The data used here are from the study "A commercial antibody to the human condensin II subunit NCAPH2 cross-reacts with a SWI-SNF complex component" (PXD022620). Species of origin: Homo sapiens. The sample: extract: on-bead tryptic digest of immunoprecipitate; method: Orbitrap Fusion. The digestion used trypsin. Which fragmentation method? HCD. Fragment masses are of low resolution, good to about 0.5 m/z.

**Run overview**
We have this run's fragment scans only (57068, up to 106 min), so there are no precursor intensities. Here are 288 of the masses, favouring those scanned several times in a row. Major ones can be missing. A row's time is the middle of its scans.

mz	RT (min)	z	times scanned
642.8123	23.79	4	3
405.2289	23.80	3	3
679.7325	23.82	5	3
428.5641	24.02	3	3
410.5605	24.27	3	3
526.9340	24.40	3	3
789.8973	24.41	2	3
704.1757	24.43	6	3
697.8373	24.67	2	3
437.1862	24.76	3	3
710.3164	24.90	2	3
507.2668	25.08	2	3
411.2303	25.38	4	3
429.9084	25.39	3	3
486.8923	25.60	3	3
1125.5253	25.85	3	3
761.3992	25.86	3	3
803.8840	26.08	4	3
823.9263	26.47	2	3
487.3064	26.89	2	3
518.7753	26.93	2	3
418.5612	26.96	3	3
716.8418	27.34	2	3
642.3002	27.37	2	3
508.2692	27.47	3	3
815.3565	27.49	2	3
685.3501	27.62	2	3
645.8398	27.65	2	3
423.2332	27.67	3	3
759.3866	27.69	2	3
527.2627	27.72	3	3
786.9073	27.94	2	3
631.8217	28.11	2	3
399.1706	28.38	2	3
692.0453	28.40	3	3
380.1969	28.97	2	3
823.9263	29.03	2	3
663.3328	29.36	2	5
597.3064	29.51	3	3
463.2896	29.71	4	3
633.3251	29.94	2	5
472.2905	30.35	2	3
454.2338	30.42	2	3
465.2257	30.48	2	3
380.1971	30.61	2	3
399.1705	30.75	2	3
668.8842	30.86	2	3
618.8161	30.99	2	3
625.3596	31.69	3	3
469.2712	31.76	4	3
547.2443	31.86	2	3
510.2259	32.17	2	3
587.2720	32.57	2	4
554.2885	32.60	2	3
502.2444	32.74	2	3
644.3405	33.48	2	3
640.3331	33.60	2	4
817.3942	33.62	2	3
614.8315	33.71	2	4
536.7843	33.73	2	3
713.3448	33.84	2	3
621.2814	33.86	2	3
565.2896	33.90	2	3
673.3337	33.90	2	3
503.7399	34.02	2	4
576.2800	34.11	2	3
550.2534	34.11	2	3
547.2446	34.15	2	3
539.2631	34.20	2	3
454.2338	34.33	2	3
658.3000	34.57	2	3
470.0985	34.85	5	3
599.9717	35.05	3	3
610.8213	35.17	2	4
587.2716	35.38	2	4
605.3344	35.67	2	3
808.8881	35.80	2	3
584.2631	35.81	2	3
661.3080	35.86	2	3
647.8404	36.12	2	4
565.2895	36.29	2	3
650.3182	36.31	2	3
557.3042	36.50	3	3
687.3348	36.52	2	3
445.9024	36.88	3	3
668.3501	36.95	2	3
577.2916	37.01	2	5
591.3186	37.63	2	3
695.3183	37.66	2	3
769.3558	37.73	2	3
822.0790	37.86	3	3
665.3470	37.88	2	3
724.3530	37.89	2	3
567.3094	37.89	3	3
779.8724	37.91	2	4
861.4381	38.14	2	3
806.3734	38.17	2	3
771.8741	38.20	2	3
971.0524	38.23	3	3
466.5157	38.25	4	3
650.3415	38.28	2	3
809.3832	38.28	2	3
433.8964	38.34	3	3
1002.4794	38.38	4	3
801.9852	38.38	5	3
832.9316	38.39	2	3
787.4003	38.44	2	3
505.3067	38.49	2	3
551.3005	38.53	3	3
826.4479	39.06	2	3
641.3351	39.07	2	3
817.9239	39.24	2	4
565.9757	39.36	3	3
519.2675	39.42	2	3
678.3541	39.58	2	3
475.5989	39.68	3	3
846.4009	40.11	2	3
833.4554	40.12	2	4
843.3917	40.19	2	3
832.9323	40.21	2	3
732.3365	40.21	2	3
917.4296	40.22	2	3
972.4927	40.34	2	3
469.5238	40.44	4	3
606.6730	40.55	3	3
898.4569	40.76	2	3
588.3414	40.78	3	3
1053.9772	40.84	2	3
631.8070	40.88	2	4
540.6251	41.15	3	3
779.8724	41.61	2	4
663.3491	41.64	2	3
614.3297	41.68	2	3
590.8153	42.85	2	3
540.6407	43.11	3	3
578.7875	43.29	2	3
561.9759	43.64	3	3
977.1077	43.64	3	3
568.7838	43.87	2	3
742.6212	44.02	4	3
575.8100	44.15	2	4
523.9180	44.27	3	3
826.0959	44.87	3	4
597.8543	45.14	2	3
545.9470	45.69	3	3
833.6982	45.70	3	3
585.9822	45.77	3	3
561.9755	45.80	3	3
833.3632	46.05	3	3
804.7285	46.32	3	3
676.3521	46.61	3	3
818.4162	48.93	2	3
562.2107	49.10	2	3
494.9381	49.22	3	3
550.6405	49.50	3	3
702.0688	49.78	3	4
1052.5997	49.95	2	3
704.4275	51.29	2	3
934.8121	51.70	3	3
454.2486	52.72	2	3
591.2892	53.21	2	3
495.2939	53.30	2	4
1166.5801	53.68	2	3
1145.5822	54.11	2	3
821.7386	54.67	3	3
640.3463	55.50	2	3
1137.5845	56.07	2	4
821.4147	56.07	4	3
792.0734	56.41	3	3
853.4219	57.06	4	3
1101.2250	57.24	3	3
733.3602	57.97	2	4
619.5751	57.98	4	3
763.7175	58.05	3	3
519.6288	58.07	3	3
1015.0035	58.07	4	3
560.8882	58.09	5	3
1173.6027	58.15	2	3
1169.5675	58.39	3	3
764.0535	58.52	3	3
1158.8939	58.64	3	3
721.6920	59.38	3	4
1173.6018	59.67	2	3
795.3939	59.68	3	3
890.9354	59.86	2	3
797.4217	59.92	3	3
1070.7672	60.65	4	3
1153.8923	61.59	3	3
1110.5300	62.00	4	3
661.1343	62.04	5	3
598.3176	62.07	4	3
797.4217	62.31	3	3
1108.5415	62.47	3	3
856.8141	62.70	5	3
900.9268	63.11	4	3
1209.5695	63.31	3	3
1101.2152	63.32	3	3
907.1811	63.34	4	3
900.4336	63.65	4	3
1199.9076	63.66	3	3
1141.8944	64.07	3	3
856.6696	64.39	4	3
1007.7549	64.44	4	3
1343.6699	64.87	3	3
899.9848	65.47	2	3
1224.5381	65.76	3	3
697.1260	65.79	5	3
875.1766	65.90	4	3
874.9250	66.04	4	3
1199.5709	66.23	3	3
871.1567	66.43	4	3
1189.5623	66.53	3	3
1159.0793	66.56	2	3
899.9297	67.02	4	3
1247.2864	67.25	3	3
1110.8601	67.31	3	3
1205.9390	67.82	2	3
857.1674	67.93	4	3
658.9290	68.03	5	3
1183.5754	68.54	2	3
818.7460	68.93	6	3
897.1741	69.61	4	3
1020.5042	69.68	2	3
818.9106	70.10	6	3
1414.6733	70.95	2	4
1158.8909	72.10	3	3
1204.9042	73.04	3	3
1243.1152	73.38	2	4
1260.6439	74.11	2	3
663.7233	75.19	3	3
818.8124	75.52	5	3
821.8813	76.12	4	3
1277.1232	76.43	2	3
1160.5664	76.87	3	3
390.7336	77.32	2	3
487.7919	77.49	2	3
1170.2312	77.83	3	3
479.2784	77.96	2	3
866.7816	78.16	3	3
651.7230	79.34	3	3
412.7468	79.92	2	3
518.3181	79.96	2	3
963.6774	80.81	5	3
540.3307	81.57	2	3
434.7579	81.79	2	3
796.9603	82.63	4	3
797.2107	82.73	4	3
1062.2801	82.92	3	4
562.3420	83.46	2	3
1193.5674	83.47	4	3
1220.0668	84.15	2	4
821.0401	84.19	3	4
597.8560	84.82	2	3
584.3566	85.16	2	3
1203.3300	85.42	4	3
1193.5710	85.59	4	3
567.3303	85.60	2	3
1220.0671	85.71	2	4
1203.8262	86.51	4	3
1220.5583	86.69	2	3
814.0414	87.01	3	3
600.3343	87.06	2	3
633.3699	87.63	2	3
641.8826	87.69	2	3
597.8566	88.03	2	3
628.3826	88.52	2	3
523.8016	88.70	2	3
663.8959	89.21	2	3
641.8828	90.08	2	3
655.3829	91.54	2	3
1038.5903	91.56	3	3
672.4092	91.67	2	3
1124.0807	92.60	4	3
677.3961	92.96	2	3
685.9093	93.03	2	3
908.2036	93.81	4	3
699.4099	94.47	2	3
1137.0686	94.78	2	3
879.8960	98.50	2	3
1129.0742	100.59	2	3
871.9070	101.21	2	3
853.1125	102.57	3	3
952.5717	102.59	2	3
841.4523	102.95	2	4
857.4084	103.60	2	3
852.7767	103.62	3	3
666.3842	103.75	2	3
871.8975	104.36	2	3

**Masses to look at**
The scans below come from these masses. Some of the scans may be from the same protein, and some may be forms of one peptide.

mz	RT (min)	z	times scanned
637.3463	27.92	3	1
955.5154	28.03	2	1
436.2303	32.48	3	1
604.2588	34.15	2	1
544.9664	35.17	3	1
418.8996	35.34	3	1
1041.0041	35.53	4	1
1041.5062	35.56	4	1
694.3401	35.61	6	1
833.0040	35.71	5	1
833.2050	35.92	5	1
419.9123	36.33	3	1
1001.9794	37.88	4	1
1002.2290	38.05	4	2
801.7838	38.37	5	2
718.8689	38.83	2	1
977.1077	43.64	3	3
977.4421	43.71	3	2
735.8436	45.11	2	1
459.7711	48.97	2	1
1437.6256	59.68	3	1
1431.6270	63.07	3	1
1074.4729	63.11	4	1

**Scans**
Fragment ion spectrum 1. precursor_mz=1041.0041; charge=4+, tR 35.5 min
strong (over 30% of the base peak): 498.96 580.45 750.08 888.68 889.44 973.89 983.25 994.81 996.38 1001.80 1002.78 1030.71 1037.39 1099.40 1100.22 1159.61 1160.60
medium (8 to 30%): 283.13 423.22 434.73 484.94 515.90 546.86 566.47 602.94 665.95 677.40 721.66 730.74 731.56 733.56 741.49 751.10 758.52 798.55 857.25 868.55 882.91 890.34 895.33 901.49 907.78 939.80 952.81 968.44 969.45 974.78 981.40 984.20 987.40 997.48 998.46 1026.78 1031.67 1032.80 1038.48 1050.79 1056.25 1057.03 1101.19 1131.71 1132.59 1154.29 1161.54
Ranking:
* RHEPYGQQYPGQGPPSGQPPYGGHQPGLYPQQPNYKR: high, 99%
Protein: AT-rich interactive domain-containing protein 1B (ARID1B, Q8NFD5)
Marked peaks: {"y28(3+)": 1001.80, "y19(2+)": 1099.40, "y24(3+)": 888.68, "b8": 996.38, "b13(2+)": 750.08, "b9": 1159.61, "b8(2+)": 498.96, "y8": 1030.71, "b9 iso1": 1160.60, "y4": 580.45, "b18(2+)": 983.25, "b12(2+)": 721.66, "y29(3+)": 1056.25, "y25(3+)": 907.78, "b3": 423.22, "y18(2+)": 1050.79, "b7(2+)": 434.73, "b8 iso1": 997.48, "b7": 868.55, "b14(2+)": 798.55, "y5": 677.40, "b27(3+)": 952.81, "y8(2+)": 515.90}

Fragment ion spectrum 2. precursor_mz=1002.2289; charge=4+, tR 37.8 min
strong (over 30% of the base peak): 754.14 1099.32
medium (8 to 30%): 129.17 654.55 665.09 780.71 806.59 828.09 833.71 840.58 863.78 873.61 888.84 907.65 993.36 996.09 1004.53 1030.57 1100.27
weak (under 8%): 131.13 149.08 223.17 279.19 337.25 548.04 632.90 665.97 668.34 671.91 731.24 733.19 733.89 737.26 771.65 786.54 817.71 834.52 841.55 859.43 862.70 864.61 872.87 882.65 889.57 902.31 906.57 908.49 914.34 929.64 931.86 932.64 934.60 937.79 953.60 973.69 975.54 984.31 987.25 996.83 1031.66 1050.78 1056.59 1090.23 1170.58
Ranking: unknown

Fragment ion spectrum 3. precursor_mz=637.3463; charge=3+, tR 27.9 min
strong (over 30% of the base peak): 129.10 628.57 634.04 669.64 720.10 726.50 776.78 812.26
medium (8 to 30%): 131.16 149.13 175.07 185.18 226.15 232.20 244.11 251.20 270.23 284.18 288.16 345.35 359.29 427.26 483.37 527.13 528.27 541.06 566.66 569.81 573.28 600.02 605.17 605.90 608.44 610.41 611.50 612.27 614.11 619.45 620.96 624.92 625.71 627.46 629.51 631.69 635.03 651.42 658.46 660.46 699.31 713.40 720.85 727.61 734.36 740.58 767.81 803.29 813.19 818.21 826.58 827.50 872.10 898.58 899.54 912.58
Ranking:
* SSIALTAPDAAADPKEKPK: high, 99%
Protein: AT-rich interactive domain-containing protein 1B (ARID1B, Q8NFD5)
Marked peaks: {"y12(2+)": 634.04, "y1-H2O": 129.10, "y13(2+)": 669.64, "y14(2+)": 720.10, "y16(2+)": 812.26, "y15(2+)": 776.78, "y6": 726.50, "parent-H2O(3+)": 631.69, "b4": 359.29, "b3": 288.16, "b3-H2O": 270.23, "y2-H2O": 226.15, "y6 iso1": 727.61, "y4-H2O or y9-H2O(2+)": 483.37, "b2": 175.07, "y2": 244.11, "b6": 573.28, "y8": 912.58}

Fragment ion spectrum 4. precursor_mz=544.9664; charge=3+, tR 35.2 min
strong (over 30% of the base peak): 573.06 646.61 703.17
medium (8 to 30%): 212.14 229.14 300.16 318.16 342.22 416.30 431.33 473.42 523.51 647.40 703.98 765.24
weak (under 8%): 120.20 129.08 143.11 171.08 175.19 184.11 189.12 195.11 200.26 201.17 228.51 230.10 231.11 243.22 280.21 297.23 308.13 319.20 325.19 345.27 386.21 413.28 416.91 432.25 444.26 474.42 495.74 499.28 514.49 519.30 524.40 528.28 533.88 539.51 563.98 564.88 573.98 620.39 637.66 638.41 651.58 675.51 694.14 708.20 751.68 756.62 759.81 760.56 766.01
Ranking:
* NNLFVVDRSDKLGR: high, 99%
Protein: AT-rich interactive domain-containing protein 1B (ARID1B, Q8NFD5)
Marked peaks: {"y11(2+)": 646.61, "y10(2+)": 573.06, "y12(2+)": 703.17, "y9(2+) or b9(2+)": 523.51, "b2": 229.14, "y4": 473.42, "y7(2+)": 416.30, "y11(3+)": 431.33, "b3": 342.22, "b2-NH3": 212.14, "immonium F": 120.20, "a2": 201.17, "y3": 345.27, "y6": 675.51, "y1": 175.19}

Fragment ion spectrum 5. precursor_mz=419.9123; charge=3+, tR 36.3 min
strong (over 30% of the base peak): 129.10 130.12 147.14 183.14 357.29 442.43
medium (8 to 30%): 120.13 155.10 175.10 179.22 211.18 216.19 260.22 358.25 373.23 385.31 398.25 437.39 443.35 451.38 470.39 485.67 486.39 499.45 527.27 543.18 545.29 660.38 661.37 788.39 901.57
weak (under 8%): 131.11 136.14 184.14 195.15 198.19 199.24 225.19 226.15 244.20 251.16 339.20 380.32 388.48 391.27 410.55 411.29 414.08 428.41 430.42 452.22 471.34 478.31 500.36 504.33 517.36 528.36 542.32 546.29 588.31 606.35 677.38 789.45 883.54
Ranking:
* (pyro)-QASKFDKLPIK: high, 99%
Protein: AT-rich interactive domain-containing protein 1B (ARID1B, Q8NFD5)
Marked peaks: {"y1-H2O": 129.10, "y3": 357.29, "b2": 183.14, "y1": 147.14, "b8-H2O(2+)": 442.43, "b6": 660.38, "b7": 788.39, "b8(2+)": 451.38, "immonium F": 120.13, "a2": 155.10, "y2": 260.22, "b5": 545.29, "y3(2+)": 179.22, "b5-H2O": 527.27, "b6 iso1": 661.37, "y3 iso1": 358.25, "y4": 470.39, "b4": 398.25, "b8": 901.57, "b8-H2O": 883.54, "b7 iso1": 789.45, "b4-H2O": 380.32, "b5 iso1": 546.29, "b5-H2O iso1": 528.36}

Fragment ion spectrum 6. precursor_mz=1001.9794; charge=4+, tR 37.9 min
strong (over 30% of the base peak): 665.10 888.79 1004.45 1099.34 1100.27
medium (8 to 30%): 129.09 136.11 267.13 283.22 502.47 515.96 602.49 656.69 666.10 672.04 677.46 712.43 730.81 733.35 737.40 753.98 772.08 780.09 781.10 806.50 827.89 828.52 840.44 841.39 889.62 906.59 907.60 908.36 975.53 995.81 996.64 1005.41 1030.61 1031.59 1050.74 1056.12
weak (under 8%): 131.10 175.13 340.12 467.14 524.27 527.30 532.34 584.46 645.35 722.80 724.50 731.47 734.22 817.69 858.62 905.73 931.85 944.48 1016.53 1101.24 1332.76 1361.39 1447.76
Compared with scan 1, the neutral mass is about 156.10 Da lighter. Recurring here: that scan's y5, y8, y8(2+), y18(2+), y19(2+), y24(3+) and y29(3+). Moved by the same mass, divided by the ion's charge: scan 1's b3 to 267.13 (b2 here), b7 to 712.43 (b6 here), b8 to 840.44 (b7 here), b13(2+) to 672.04 (b12(2+) here).
Ranking:
* HEPYGQQYPGQGPPSGQPPYGGHQPGLYPQQPNYKR: fairly high, 90%
Protein: AT-rich interactive domain-containing protein 1B (ARID1B, Q8NFD5)
Marked peaks: {"y19(2+)": 1099.34, "y24(3+)": 888.79, "y19(3+)": 733.35, "b7": 840.44, "y8": 1030.61, "b23(3+)": 806.50, "b12(2+)": 672.04, "y18(2+)": 1050.74, "b7 iso1": 841.39, "immonium Y": 136.11, "y5": 677.46, "y8 iso1": 1031.59, "a8": 975.53, "y29(3+)": 1056.12, "b8(2+)": 502.47, "b6": 712.43, "b2": 267.13, "y8(2+)": 515.96, "b5": 584.46, "b4": 527.30, "y1": 175.13}

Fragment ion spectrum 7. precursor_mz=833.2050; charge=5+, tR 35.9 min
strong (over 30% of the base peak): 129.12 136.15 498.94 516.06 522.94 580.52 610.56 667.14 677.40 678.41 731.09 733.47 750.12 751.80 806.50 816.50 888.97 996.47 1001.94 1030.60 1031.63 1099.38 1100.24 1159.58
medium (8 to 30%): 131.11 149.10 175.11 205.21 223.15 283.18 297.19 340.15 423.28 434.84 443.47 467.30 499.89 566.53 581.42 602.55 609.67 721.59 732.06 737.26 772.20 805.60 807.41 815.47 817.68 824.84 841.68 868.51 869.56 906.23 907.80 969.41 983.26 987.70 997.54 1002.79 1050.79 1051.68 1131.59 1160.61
Ranking:
* RHEPYGQQYPGQGPPSGQPPYGGHQPGLYPQQPNYKR picked at isotope +1: fairly high, 95%
Protein: AT-rich interactive domain-containing protein 1B (ARID1B, Q8NFD5)
Marked peaks: {"y19(2+)": 1099.38, "b8(2+)": 498.94, "y5": 677.40, "b9(2+) or y4": 580.52, "y8(2+)": 516.06, "y8": 1030.60, "y19(3+)": 733.47, "b8": 996.47, "b9": 1159.58, "b13(2+)": 750.12, "immonium Y": 136.15, "y12(2+)": 731.09, "y5 iso1": 678.41, "a1": 129.12, "y25(3+)": 907.80, "y18(2+)": 1050.79, "b7": 868.51, "b9 iso1": 1160.61, "b3": 423.28, "b12(2+)": 721.59, "b18(2+)": 983.26, "b8 iso1": 997.54, "y6": 805.60, "a9": 1131.59, "b7(2+)": 434.84, "y27(3+)": 969.41, "b7 iso1": 869.56, "y7(2+)": 467.30, "y1": 175.11}

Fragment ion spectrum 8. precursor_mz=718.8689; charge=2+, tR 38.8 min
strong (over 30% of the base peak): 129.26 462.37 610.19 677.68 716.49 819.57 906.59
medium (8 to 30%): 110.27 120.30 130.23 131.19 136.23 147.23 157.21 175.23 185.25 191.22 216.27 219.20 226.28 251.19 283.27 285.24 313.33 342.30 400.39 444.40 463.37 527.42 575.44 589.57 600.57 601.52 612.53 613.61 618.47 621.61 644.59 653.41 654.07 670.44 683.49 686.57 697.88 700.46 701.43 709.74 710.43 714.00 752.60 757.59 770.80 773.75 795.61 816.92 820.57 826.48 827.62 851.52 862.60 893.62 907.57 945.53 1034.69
Ranking:
* MSPSKSPFLPSMK: high, 99%
Protein: AT-rich interactive domain-containing protein 1B (ARID1B, Q8NFD5)
Marked peaks: {"y11(2+)": 610.19, "y1-H2O": 129.26, "y4": 462.37, "y8": 906.59, "y7": 819.57, "immonium F": 120.30, "y7 iso1": 820.57, "y8 iso1": 907.57, "y12(2+)": 653.41, "y4 iso1": 463.37, "y1": 147.23, "a2": 191.22, "b2": 219.20, "b6": 618.47, "y9": 1034.69, "y5": 575.44, "b8": 862.60}

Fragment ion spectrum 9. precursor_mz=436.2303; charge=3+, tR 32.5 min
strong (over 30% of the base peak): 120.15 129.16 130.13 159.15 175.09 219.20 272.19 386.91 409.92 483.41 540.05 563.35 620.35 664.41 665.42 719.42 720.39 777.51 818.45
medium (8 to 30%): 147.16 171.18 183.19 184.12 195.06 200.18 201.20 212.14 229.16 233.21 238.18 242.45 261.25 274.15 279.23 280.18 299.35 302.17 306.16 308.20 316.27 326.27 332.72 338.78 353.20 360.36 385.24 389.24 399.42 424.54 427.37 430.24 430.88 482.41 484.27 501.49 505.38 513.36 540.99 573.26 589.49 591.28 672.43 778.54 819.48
Relative to scan 4, the neutral mass is about 326.21 Da lighter. Shared peaks include scan 4's b2. Shifted by that mass, divided by the ion's charge: scan 4's y4 to 147.16 (y1 here), y10(2+) to 409.92 (y7(2+) here), y11(2+) to 483.41 (y8(2+) here), y12(2+) to 540.05 (y9(2+) here).
Ranking:
* NNLFVVDRSDK: high, 99%
Protein: AT-rich interactive domain-containing protein 1B (ARID1B, Q8NFD5)
Marked peaks: {"y1-H2O": 129.16, "y6": 719.42, "immonium F": 120.15, "y7(2+)": 409.92, "y8(2+)": 483.41, "y6 iso1": 720.39, "y7": 818.45, "y5": 620.35, "y3(2+)": 175.09, "y9(2+)": 540.05, "y1": 147.16, "y6(2+) or y9(3+)": 360.36, "b2": 229.16, "y7 iso1": 819.48, "b2-NH3": 212.14, "y4": 505.38}

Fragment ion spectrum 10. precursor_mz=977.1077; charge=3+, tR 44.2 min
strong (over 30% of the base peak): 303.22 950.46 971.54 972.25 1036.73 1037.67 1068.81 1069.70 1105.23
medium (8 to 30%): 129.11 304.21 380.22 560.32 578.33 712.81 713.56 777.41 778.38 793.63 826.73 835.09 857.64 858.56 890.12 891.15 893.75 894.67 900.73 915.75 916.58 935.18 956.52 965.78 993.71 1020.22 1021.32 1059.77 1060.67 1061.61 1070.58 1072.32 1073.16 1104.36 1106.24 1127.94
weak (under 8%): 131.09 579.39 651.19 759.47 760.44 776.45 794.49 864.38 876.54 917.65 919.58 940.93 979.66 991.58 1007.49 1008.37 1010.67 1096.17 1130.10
Ranking:
* QGPGGPTQAPPYPGM(ox)NRTDDMMVPDQR: low, 40%
* QGPGGPTQAPPYPGMNRTDDMM(ox)VPDQR: very low, 30%
* QGPGGPTQAPPYPGMNRTDDM(ox)MVPDQR: very low, 20%
Same sequence; the site is what is uncertain.
Protein: AT-rich interactive domain-containing protein 1B (ARID1B, Q8NFD5)
Marked peaks, assuming the first: {"y18(2+)": 1068.81, "y16(2+)": 971.54, "y2": 303.22, "y15(2+)": 890.12, "y19(2+)": 1104.36, "y18(3+)": 712.81, "y17(2+)": 1020.22}

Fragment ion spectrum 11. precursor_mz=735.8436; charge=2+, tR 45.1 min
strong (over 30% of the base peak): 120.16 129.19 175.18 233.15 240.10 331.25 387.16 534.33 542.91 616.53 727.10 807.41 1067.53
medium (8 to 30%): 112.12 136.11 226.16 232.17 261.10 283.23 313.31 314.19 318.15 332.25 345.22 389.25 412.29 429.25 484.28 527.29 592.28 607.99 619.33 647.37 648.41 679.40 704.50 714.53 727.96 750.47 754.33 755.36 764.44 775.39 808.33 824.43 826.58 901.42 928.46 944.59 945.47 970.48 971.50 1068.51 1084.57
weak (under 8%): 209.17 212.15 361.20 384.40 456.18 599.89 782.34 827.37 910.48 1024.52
Ranking:
* (pyro)-QQFPYGASYDRR: high, 99%
Protein: AT-rich interactive domain-containing protein 1B (ARID1B, Q8NFD5)
Marked peaks: {"y2": 331.25, "y9(2+)": 542.91, "immonium F": 120.16, "y1": 175.18, "y7-NH3": 807.41, "parent-H2O(2+)": 727.10, "y9-NH3": 1067.53, "y10(2+)": 616.53, "b2": 240.10, "b3": 387.16, "y9-NH3 iso1": 1068.51, "y7-NH3 iso1": 808.33, "y8-NH3": 970.48, "y2-H2O": 313.31, "y5-NH3": 679.40, "a5": 619.33, "b4": 484.28, "b5": 647.37, "immonium Y": 136.11, "y8-NH3 iso1": 971.50, "y7": 824.43, "y3-NH3": 429.25, "y4-NH3": 592.28, "y9": 1084.57, "b1": 112.12, "b7": 775.39, "a2": 212.15, "y6(2+)": 384.40, "a4": 456.18}

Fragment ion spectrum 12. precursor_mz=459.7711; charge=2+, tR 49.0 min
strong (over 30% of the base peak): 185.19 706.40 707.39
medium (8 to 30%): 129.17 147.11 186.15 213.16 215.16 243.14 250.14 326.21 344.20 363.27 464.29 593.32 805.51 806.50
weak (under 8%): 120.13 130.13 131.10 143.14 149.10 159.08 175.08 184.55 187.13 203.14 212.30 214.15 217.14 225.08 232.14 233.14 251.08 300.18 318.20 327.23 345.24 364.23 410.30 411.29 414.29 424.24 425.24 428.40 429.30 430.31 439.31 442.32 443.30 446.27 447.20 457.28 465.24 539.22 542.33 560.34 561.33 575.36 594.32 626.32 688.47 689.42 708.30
Ranking:
* LVLETLCK: fairly high, 90%
Protein: AT-rich interactive domain-containing protein 1B (ARID1B, Q8NFD5)
Marked peaks: {"y6": 706.40, "a2": 185.19, "y6 iso1": 707.39, "b2": 213.16, "y4": 464.29, "y2": 250.14, "y5": 593.32, "y7": 805.51, "b3": 326.21, "y3": 363.27, "y7 iso1": 806.50, "y1-H2O": 129.17, "y1": 147.11, "y4 iso1": 465.24, "y5 iso1": 594.32, "y5-H2O": 575.36, "y6-H2O": 688.47, "y2-H2O": 232.14, "y4-NH3": 447.20, "y4-H2O": 446.27, "y3 iso1": 364.23}

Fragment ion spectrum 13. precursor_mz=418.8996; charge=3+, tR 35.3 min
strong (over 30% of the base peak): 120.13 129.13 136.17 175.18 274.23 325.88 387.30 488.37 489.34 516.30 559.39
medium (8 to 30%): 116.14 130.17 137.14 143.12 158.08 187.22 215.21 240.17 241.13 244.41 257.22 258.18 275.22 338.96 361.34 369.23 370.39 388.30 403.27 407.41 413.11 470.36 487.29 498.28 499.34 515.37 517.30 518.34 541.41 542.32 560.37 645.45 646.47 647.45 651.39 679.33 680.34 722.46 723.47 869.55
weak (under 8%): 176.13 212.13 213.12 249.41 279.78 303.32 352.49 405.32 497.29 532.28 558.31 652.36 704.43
Ranking:
* QEKFYATLVR: high, 99%
Protein: AT-rich interactive domain-containing protein 1B (ARID1B, Q8NFD5)
Marked peaks: {"y4": 488.37, "immonium Y": 136.17, "y1": 175.18, "y3": 387.30, "y5": 559.39, "y2": 274.23, "b4-NH3": 516.30, "immonium F": 120.13, "y4 iso1": 489.34, "b4-NH3 iso1": 517.30, "y2-NH3": 257.22, "y6": 722.46, "b2-H2O": 240.17, "y5 iso1": 560.37, "y3 iso1": 388.30, "b4-H2O": 515.37, "b3-NH3 or y3-H2O": 369.23, "y7": 869.55, "y4-H2O": 470.36, "parent-H2O(3+)": 413.11, "y6 iso1": 723.47, "y6-H2O": 704.43}

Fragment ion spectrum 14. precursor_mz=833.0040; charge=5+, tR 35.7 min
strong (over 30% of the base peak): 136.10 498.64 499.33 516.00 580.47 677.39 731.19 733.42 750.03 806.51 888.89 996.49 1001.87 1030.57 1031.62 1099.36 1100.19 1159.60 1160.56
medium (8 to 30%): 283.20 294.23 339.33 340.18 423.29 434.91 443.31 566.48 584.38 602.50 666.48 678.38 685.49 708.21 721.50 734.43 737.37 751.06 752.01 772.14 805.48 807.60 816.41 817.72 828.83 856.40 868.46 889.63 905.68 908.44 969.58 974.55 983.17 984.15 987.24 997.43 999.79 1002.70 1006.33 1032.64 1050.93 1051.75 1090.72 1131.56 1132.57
Same neutral mass as scan 1, at another charge and at about the same time. Recurring here: scan 1's b13(2+), b18(2+), y5, y8, y8(2+), y19(2+), y24(3+) and y28(3+).
Ranking:
* RHEPYGQQYPGQGPPSGQPPYGGHQPGLYPQQPNYKR: high, 99%
Protein: AT-rich interactive domain-containing protein 1B (ARID1B, Q8NFD5)
Marked peaks: {"y19(2+)": 1099.36, "y24(3+)": 888.89, "y28(3+)": 1001.87, "y8": 1030.57, "b8(2+)": 498.64, "y5": 677.39, "y19(3+)": 733.42, "y8(2+)": 516.00, "b8": 996.49, "b9": 1159.60, "b13(2+)": 750.03, "y12(2+)": 731.19, "y4 or b9(2+)": 580.47, "b9 iso1": 1160.56, "immonium Y": 136.10, "b3": 423.29, "b18(2+)": 983.17, "y5 iso1": 678.38, "y23(3+)": 856.40, "b8 iso1": 997.43, "b7(2+)": 434.91, "b12(2+)": 721.50, "b7": 868.46, "y5(2+)": 339.33, "y6": 805.48, "a9": 1131.56, "b2": 294.23}

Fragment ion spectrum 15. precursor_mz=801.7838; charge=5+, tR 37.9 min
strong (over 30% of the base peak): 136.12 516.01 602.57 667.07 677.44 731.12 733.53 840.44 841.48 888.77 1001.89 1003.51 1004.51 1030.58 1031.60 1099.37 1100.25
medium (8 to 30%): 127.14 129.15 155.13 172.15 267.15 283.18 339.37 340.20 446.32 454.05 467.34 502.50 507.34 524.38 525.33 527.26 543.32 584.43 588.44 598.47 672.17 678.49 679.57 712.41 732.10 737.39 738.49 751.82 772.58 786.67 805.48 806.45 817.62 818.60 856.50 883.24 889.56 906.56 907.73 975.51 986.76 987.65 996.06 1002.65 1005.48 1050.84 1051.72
The same neutral mass as scan 6, in a different charge state and at about the same time. Shared peaks include scan 6's b8(2+), y5, y8, y8(2+), y18(2+), y19(2+), y19(3+) and y24(3+).
Ranking:
* HEPYGQQYPGQGPPSGQPPYGGHQPGLYPQQPNYKR: high, 99%
Protein: AT-rich interactive domain-containing protein 1B (ARID1B, Q8NFD5)
Marked peaks: {"y19(2+)": 1099.37, "b8": 1003.51, "immonium Y": 136.12, "y24(3+)": 888.77, "b7": 840.44, "y5": 677.44, "b8 iso1": 1004.51, "y19(3+)": 733.53, "y8": 1030.58, "y12(2+)": 731.12, "y8(2+)": 516.01, "b19(2+) or y28(3+)": 1001.89, "y8 iso1": 1031.60, "b7 iso1": 841.48, "y25(3+)": 907.73, "y5 iso1": 678.49, "b2": 267.15, "y18(2+)": 1050.84, "b6": 712.41, "b5": 584.43, "y6": 805.48, "b4": 527.26, "y5(2+)": 339.37, "b8(2+)": 502.50, "y7(2+)": 467.34, "a8": 975.51}

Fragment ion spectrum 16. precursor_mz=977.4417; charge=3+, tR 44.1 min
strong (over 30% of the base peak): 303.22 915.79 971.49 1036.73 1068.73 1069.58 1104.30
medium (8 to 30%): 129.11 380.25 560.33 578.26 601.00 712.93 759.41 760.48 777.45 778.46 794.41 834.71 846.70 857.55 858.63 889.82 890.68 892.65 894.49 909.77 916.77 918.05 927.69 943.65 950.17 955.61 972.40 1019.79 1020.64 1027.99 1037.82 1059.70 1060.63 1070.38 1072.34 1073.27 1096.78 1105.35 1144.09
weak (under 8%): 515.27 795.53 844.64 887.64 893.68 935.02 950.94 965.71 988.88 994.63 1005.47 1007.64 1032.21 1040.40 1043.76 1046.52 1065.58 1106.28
Ranking:
* QGPGGPTQAPPYPGMNRTDDMM(ox)VPDQR picked at isotope +1: low, 45%
* QGPGGPTQAPPYPGMNRTDDM(ox)MVPDQR picked at isotope +1: low, 40%
Same sequence; the site is what is uncertain.
Protein: AT-rich interactive domain-containing protein 1B (ARID1B, Q8NFD5)
Marked peaks, assuming the first: {"y18(2+)": 1068.73, "y2": 303.22, "y25(3+)": 915.79, "y19(2+)": 1104.30, "b9-NH3": 777.45, "y15(2+)": 889.82, "y18(3+)": 712.93, "b5-NH3": 380.25, "y18-H2O(2+)": 1059.70, "b20(2+) or y17(2+)": 1019.79, "b9": 794.41, "b7-NH3": 578.26, "b9-NH3 iso1": 778.46, "y7": 892.65, "y4": 515.27, "y8": 1007.64}

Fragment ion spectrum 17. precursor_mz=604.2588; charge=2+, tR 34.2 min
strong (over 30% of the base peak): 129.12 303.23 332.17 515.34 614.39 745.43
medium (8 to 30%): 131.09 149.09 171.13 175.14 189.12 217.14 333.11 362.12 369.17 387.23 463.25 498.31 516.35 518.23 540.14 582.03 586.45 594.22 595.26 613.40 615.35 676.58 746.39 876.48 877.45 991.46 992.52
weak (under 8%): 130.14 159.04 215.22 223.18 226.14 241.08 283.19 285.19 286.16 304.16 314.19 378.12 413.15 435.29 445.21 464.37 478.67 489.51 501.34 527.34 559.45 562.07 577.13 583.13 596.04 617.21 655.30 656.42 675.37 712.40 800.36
Ranking:
* TDDMMVPDQR: high, 99%
Protein: AT-rich interactive domain-containing protein 1B (ARID1B, Q8NFD5)
Marked peaks: {"y4": 515.34, "y2": 303.23, "b3": 332.17, "y6": 745.43, "y5": 614.39, "y4 iso1": 516.35, "y8": 991.46, "y6 iso1": 746.39, "b2": 217.14, "b4": 463.25, "y7": 876.48, "y5 iso1": 615.35, "y8 iso1": 992.52, "b5": 594.22, "y1": 175.14, "a2": 189.12, "y4-NH3": 498.31, "y7 iso1": 877.45, "a4": 435.29, "b3-H2O": 314.19, "y2-NH3": 286.16, "b6-H2O": 675.37, "b4 iso1": 464.37, "b4-H2O": 445.21, "y2-H2O": 285.19}

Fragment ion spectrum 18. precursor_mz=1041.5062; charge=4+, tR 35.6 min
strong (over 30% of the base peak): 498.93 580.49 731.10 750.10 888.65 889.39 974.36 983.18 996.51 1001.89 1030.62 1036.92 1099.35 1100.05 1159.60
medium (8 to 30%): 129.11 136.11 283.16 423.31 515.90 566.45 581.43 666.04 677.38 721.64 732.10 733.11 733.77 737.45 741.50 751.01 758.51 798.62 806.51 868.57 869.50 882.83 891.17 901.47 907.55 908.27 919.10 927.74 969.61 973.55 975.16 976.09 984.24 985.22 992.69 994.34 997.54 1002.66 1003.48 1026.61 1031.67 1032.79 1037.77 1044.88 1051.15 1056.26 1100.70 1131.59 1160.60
Ranking:
* RHEPYGQQYPGQGPPSGQPPYGGHQPGLYPQQPNYKR picked at isotope +2: fairly high, 90%
Protein: AT-rich interactive domain-containing protein 1B (ARID1B, Q8NFD5)
Marked peaks: {"y28(3+)": 1001.89, "y19(2+)": 1099.35, "y24(3+)": 888.65, "b8(2+)": 498.93, "b8": 996.51, "b9": 1159.60, "b13(2+)": 750.10, "y4 or b9(2+)": 580.49, "b18(2+)": 983.18, "parent-H2O(4+)": 1036.92, "y8": 1030.62, "y12(2+)": 731.10, "b12(2+)": 721.64, "b9 iso1": 1160.60, "b8 iso1": 997.54, "b3": 423.31, "y29(3+)": 1056.26, "b14(2+)": 798.62, "a9": 1131.59, "b7": 868.57, "y5": 677.38, "b29(3+)": 1044.88, "y8(2+)": 515.90, "a1": 129.11, "b17(2+)": 919.10, "immonium Y": 136.11}

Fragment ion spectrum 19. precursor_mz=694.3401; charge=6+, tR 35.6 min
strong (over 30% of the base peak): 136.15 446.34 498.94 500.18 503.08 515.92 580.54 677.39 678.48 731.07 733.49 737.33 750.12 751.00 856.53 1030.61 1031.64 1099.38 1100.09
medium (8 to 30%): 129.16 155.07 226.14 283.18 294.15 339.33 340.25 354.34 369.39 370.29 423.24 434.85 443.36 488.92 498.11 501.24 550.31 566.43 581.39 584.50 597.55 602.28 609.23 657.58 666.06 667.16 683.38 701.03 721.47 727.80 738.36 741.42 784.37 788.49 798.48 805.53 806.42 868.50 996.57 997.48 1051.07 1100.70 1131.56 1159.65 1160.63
Same neutral mass as scan 1, in a different charge state and at about the same time. Recurring here: scan 1's b9, b12(2+), b13(2+), b14(2+), y5, y8, y8(2+) and y19(2+).
Ranking:
* RHEPYGQQYPGQGPPSGQPPYGGHQPGLYPQQPNYKR: high, 99%
Protein: AT-rich interactive domain-containing protein 1B (ARID1B, Q8NFD5)
Marked peaks: {"b13(2+)": 750.12, "b8(2+)": 498.94, "y5": 677.39, "y19(3+)": 733.49, "y8": 1030.61, "y8(2+)": 515.92, "y19(2+)": 1099.38, "b9(2+) or y4": 580.54, "y12(2+)": 731.07, "immonium Y": 136.15, "y5 iso1": 678.48, "y23(3+)": 856.53, "b3": 423.24, "b8": 996.57, "b9": 1159.65, "b7": 868.50, "b11(2+)": 657.58, "b7(2+)": 434.85, "y6": 805.53, "b12(2+)": 721.47, "y5(2+)": 339.33, "b9 iso1": 1160.63, "a1": 129.16, "y9(2+)": 597.55, "b8 iso1": 997.48, "b14(2+)": 798.48, "a9": 1131.56, "y6-NH3": 788.49, "b2": 294.15, "y18(3+)": 701.03, "b5": 683.38}

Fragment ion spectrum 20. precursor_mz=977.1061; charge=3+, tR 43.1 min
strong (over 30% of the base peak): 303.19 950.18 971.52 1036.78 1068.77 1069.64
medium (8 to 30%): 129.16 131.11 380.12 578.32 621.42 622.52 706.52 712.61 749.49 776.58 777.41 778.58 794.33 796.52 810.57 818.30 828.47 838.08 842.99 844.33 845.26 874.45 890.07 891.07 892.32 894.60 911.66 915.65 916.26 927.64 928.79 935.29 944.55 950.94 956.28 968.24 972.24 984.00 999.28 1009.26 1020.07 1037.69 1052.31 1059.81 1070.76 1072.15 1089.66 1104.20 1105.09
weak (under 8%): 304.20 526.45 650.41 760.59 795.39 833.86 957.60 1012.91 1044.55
Ranking:
* QGPGGPTQAPPYPGMNRTDDMM(ox)VPDQR: low, 50%
* QGPGGPTQAPPYPGMNRTDDM(ox)MVPDQR: very low, 35%
Same sequence; the site is what is uncertain.
Protein: AT-rich interactive domain-containing protein 1B (ARID1B, Q8NFD5)
Marked peaks, assuming the first: {"y18(2+)": 1068.77, "y2": 303.19, "y19(2+)": 1104.20, "y15(2+)": 890.07, "y25(3+)": 915.65, "b5-NH3": 380.12, "b9-NH3": 777.41, "y7": 892.32, "b7-NH3": 578.32, "b9": 794.33, "b10-NH3 or y7-H2O": 874.45}

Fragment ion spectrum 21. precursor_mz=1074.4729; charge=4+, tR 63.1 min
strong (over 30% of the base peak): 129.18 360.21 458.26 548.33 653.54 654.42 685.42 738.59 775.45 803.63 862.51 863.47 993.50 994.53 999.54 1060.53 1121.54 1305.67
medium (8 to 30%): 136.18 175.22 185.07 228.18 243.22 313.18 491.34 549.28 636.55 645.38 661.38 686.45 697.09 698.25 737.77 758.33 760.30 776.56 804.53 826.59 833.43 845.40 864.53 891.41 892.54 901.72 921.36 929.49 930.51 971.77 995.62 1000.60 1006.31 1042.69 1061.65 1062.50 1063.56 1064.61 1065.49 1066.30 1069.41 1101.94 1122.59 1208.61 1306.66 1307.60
Ranking:
* KVPGSSEPFMTQGQMPNSSMQDMYNQSPSGAMSNLGMGQR picked at isotope +2: fairly high, 85%
Protein: AT-rich interactive domain-containing protein 1B (ARID1B, Q8NFD5)
Marked peaks: {"y13(2+)": 653.54, "y5": 548.33, "y9": 993.50, "y8": 862.51, "y8 iso1": 863.47, "b7": 685.42, "y9 iso1": 994.53, "y11": 1121.54, "b10": 1060.53, "b15(2+)": 803.63, "y7": 775.45, "y13": 1305.67, "y3": 360.21, "y6": 661.38, "b12(2+)": 645.38, "y14(2+)": 697.09, "b2": 228.18, "b9": 929.49, "y13 iso1": 1306.66, "immonium Y": 136.18, "y5 iso1": 549.28, "y11 iso1": 1122.59, "y10": 1064.61, "b9 iso1": 930.51, "y10 iso1": 1065.49, "b7 iso1": 686.45, "y1": 175.22, "y7 iso1": 776.56, "y4": 491.34, "y8-NH3": 845.40, "y12": 1208.61}

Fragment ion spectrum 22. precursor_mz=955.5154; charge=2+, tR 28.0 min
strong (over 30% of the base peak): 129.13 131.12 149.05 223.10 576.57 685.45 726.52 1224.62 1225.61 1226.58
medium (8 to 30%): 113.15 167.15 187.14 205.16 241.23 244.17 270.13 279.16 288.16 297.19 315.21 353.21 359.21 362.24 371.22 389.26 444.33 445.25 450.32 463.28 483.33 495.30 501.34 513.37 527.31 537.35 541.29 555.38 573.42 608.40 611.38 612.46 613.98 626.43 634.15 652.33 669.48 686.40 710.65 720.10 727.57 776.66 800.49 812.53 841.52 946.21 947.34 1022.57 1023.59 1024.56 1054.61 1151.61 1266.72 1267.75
Same neutral mass as scan 3, in a different charge state and at about the same time. Recurring here: scan 3's b4, b6, y2, y6, y12(2+), y13(2+), y14(2+) and y15(2+).
Ranking:
* SSIALTAPDAAADPKEKPK: high, 99%
Protein: AT-rich interactive domain-containing protein 1B (ARID1B, Q8NFD5)
Marked peaks: {"y6": 726.52, "y1-H2O": 129.13, "y11-H2O(2+)": 576.57, "y12": 1266.72, "y6 iso1": 727.57, "b4": 359.21, "y12(2+)": 634.15, "y12 iso1": 1267.75, "b7-H2O": 626.43, "b6-H2O": 555.38, "y11-H2O": 1151.61, "y4-H2O or y9-H2O(2+)": 483.33, "y5-NH3": 612.46, "b6": 573.42, "y10": 1054.61, "y2": 244.17, "b3": 288.16, "y5-H2O": 611.38, "a5": 444.33, "y14(2+)": 720.10, "y7": 841.52, "y15(2+)": 776.66, "y13(2+)": 669.48, "b3-H2O": 270.13, "y4": 501.34}

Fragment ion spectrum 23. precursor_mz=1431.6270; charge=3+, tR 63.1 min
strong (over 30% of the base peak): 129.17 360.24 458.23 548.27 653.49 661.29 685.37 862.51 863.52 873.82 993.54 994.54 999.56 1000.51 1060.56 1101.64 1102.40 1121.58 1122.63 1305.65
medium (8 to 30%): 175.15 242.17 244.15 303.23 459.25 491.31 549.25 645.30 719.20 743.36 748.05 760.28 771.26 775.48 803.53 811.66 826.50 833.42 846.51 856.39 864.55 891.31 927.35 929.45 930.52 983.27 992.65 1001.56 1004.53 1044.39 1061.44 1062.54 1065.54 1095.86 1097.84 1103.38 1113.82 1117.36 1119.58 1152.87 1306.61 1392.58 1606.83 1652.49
Ranking:
* KVPGSSEPFMTQGQMPNSSMQDMYNQSPSGAMSNLGMGQR: fairly high, 90%
Protein: AT-rich interactive domain-containing protein 1B (ARID1B, Q8NFD5)
Marked peaks: {"y5": 548.27, "y8": 862.51, "y9": 993.54, "y11": 1121.58, "b7": 685.37, "y3": 360.24, "y9 iso1": 994.54, "y8 iso1": 863.52, "y6": 661.29, "y13": 1305.65, "y13(2+)": 653.49, "b10": 1060.56, "y11 iso1": 1122.63, "y13 iso1": 1306.61, "y5 iso1": 549.25, "b9": 929.45, "y7": 775.48, "y1": 175.15, "b12(2+)": 645.30, "y14": 1392.58, "y4": 491.31, "b15(2+)": 803.53, "b9 iso1": 930.52, "y2": 303.23}

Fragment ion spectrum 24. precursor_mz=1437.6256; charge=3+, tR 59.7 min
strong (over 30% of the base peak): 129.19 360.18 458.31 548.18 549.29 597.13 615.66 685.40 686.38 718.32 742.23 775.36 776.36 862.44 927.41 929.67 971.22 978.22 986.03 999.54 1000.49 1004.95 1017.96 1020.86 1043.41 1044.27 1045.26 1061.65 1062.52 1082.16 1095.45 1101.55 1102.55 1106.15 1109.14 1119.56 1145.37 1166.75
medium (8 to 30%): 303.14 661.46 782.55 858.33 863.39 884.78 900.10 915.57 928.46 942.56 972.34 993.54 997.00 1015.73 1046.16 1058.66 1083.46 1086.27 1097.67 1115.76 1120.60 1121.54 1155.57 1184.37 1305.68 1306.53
Ranking:
* KVPGSSEPFMTQGQM(ox)PNSSMQDMYNQSPSGAMSNLGMGQR picked at isotope +2: very low, 25%
* KVPGSSEPFMTQGQMPNSSMQDM(ox)YNQSPSGAMSNLGMGQR picked at isotope +2: very low, 20%
* KVPGSSEPFMTQGQMPNSSM(ox)QDMYNQSPSGAMSNLGMGQR picked at isotope +2: very low, 15%
* KVPGSSEPFM(ox)TQGQMPNSSMQDMYNQSPSGAMSNLGMGQR picked at isotope +2: very low, 15%
Same sequence; the site is what is uncertain.
Protein: AT-rich interactive domain-containing protein 1B (ARID1B, Q8NFD5), if the peptide is right
Marked peaks, assuming the first: {"y5": 548.18, "b9": 929.67, "y3": 360.18, "y5 iso1": 549.29, "b7": 685.40, "y8": 862.44, "y7": 775.36, "b8": 782.55, "y6": 661.46, "y9": 993.54, "y13": 1305.68, "y2": 303.14, "y11": 1121.54, "y20(2+)": 1086.27, "y13 iso1": 1306.53}

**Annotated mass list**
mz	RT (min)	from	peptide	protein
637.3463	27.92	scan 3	SSIALTAPDAAADPKEKPK	ARID1B
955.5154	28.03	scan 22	SSIALTAPDAAADPKEKPK	ARID1B
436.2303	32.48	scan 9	NNLFVVDRSDK	ARID1B
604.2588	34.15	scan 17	TDDMMVPDQR	ARID1B
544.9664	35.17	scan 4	NNLFVVDRSDKLGR	ARID1B
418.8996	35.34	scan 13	QEKFYATLVR	ARID1B
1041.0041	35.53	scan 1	RHEPYGQQYPGQGPPSGQPPYGGHQPGLYPQQPNYKR	ARID1B
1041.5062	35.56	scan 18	RHEPYGQQYPGQGPPSGQPPYGGHQPGLYPQQPNYKR picked at isotope +2	ARID1B
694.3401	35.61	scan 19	RHEPYGQQYPGQGPPSGQPPYGGHQPGLYPQQPNYKR	ARID1B
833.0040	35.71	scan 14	RHEPYGQQYPGQGPPSGQPPYGGHQPGLYPQQPNYKR	ARID1B
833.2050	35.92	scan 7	RHEPYGQQYPGQGPPSGQPPYGGHQPGLYPQQPNYKR picked at isotope +1	ARID1B
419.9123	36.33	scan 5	(pyro)-QASKFDKLPIK	ARID1B
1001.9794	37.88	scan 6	HEPYGQQYPGQGPPSGQPPYGGHQPGLYPQQPNYKR	ARID1B
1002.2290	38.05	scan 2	unassigned	-
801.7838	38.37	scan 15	HEPYGQQYPGQGPPSGQPPYGGHQPGLYPQQPNYKR	ARID1B
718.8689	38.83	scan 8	MSPSKSPFLPSMK	ARID1B
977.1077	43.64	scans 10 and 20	QGPGGPTQAPPYPGMNRTDDMM(ox)VPDQR (site uncertain)	ARID1B
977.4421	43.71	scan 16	QGPGGPTQAPPYPGMNRTDDMM(ox)VPDQR picked at isotope +1 (site uncertain)	ARID1B
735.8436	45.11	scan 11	(pyro)-QQFPYGASYDRR	ARID1B
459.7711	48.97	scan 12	LVLETLCK	ARID1B
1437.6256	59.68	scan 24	KVPGSSEPFMTQGQM(ox)PNSSMQDMYNQSPSGAMSNLGMGQR picked at isotope +2 (only a guess)	ARID1B, if the peptide is right
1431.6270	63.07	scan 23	KVPGSSEPFMTQGQMPNSSMQDMYNQSPSGAMSNLGMGQR	ARID1B
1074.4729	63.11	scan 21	KVPGSSEPFMTQGQMPNSSMQDMYNQSPSGAMSNLGMGQR picked at isotope +2	ARID1B

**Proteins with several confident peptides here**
- Scans 1, 3, 4, 5, 6, 7, 8, 9, 10, 11, 12, 13, 14, 15, 16, 17, 18, 19, 20, 21, 22 and 23: 13 peptides of AT-rich interactive domain-containing protein 1B (ARID1B, Q8NFD5). These scans cover residues 1357-1444, 1549-1575, 1637-1649, 1831-1860, 1865-1878, 2151-2158 and 2178-2187 of its 2319 residues. Scan 24 may belong here too.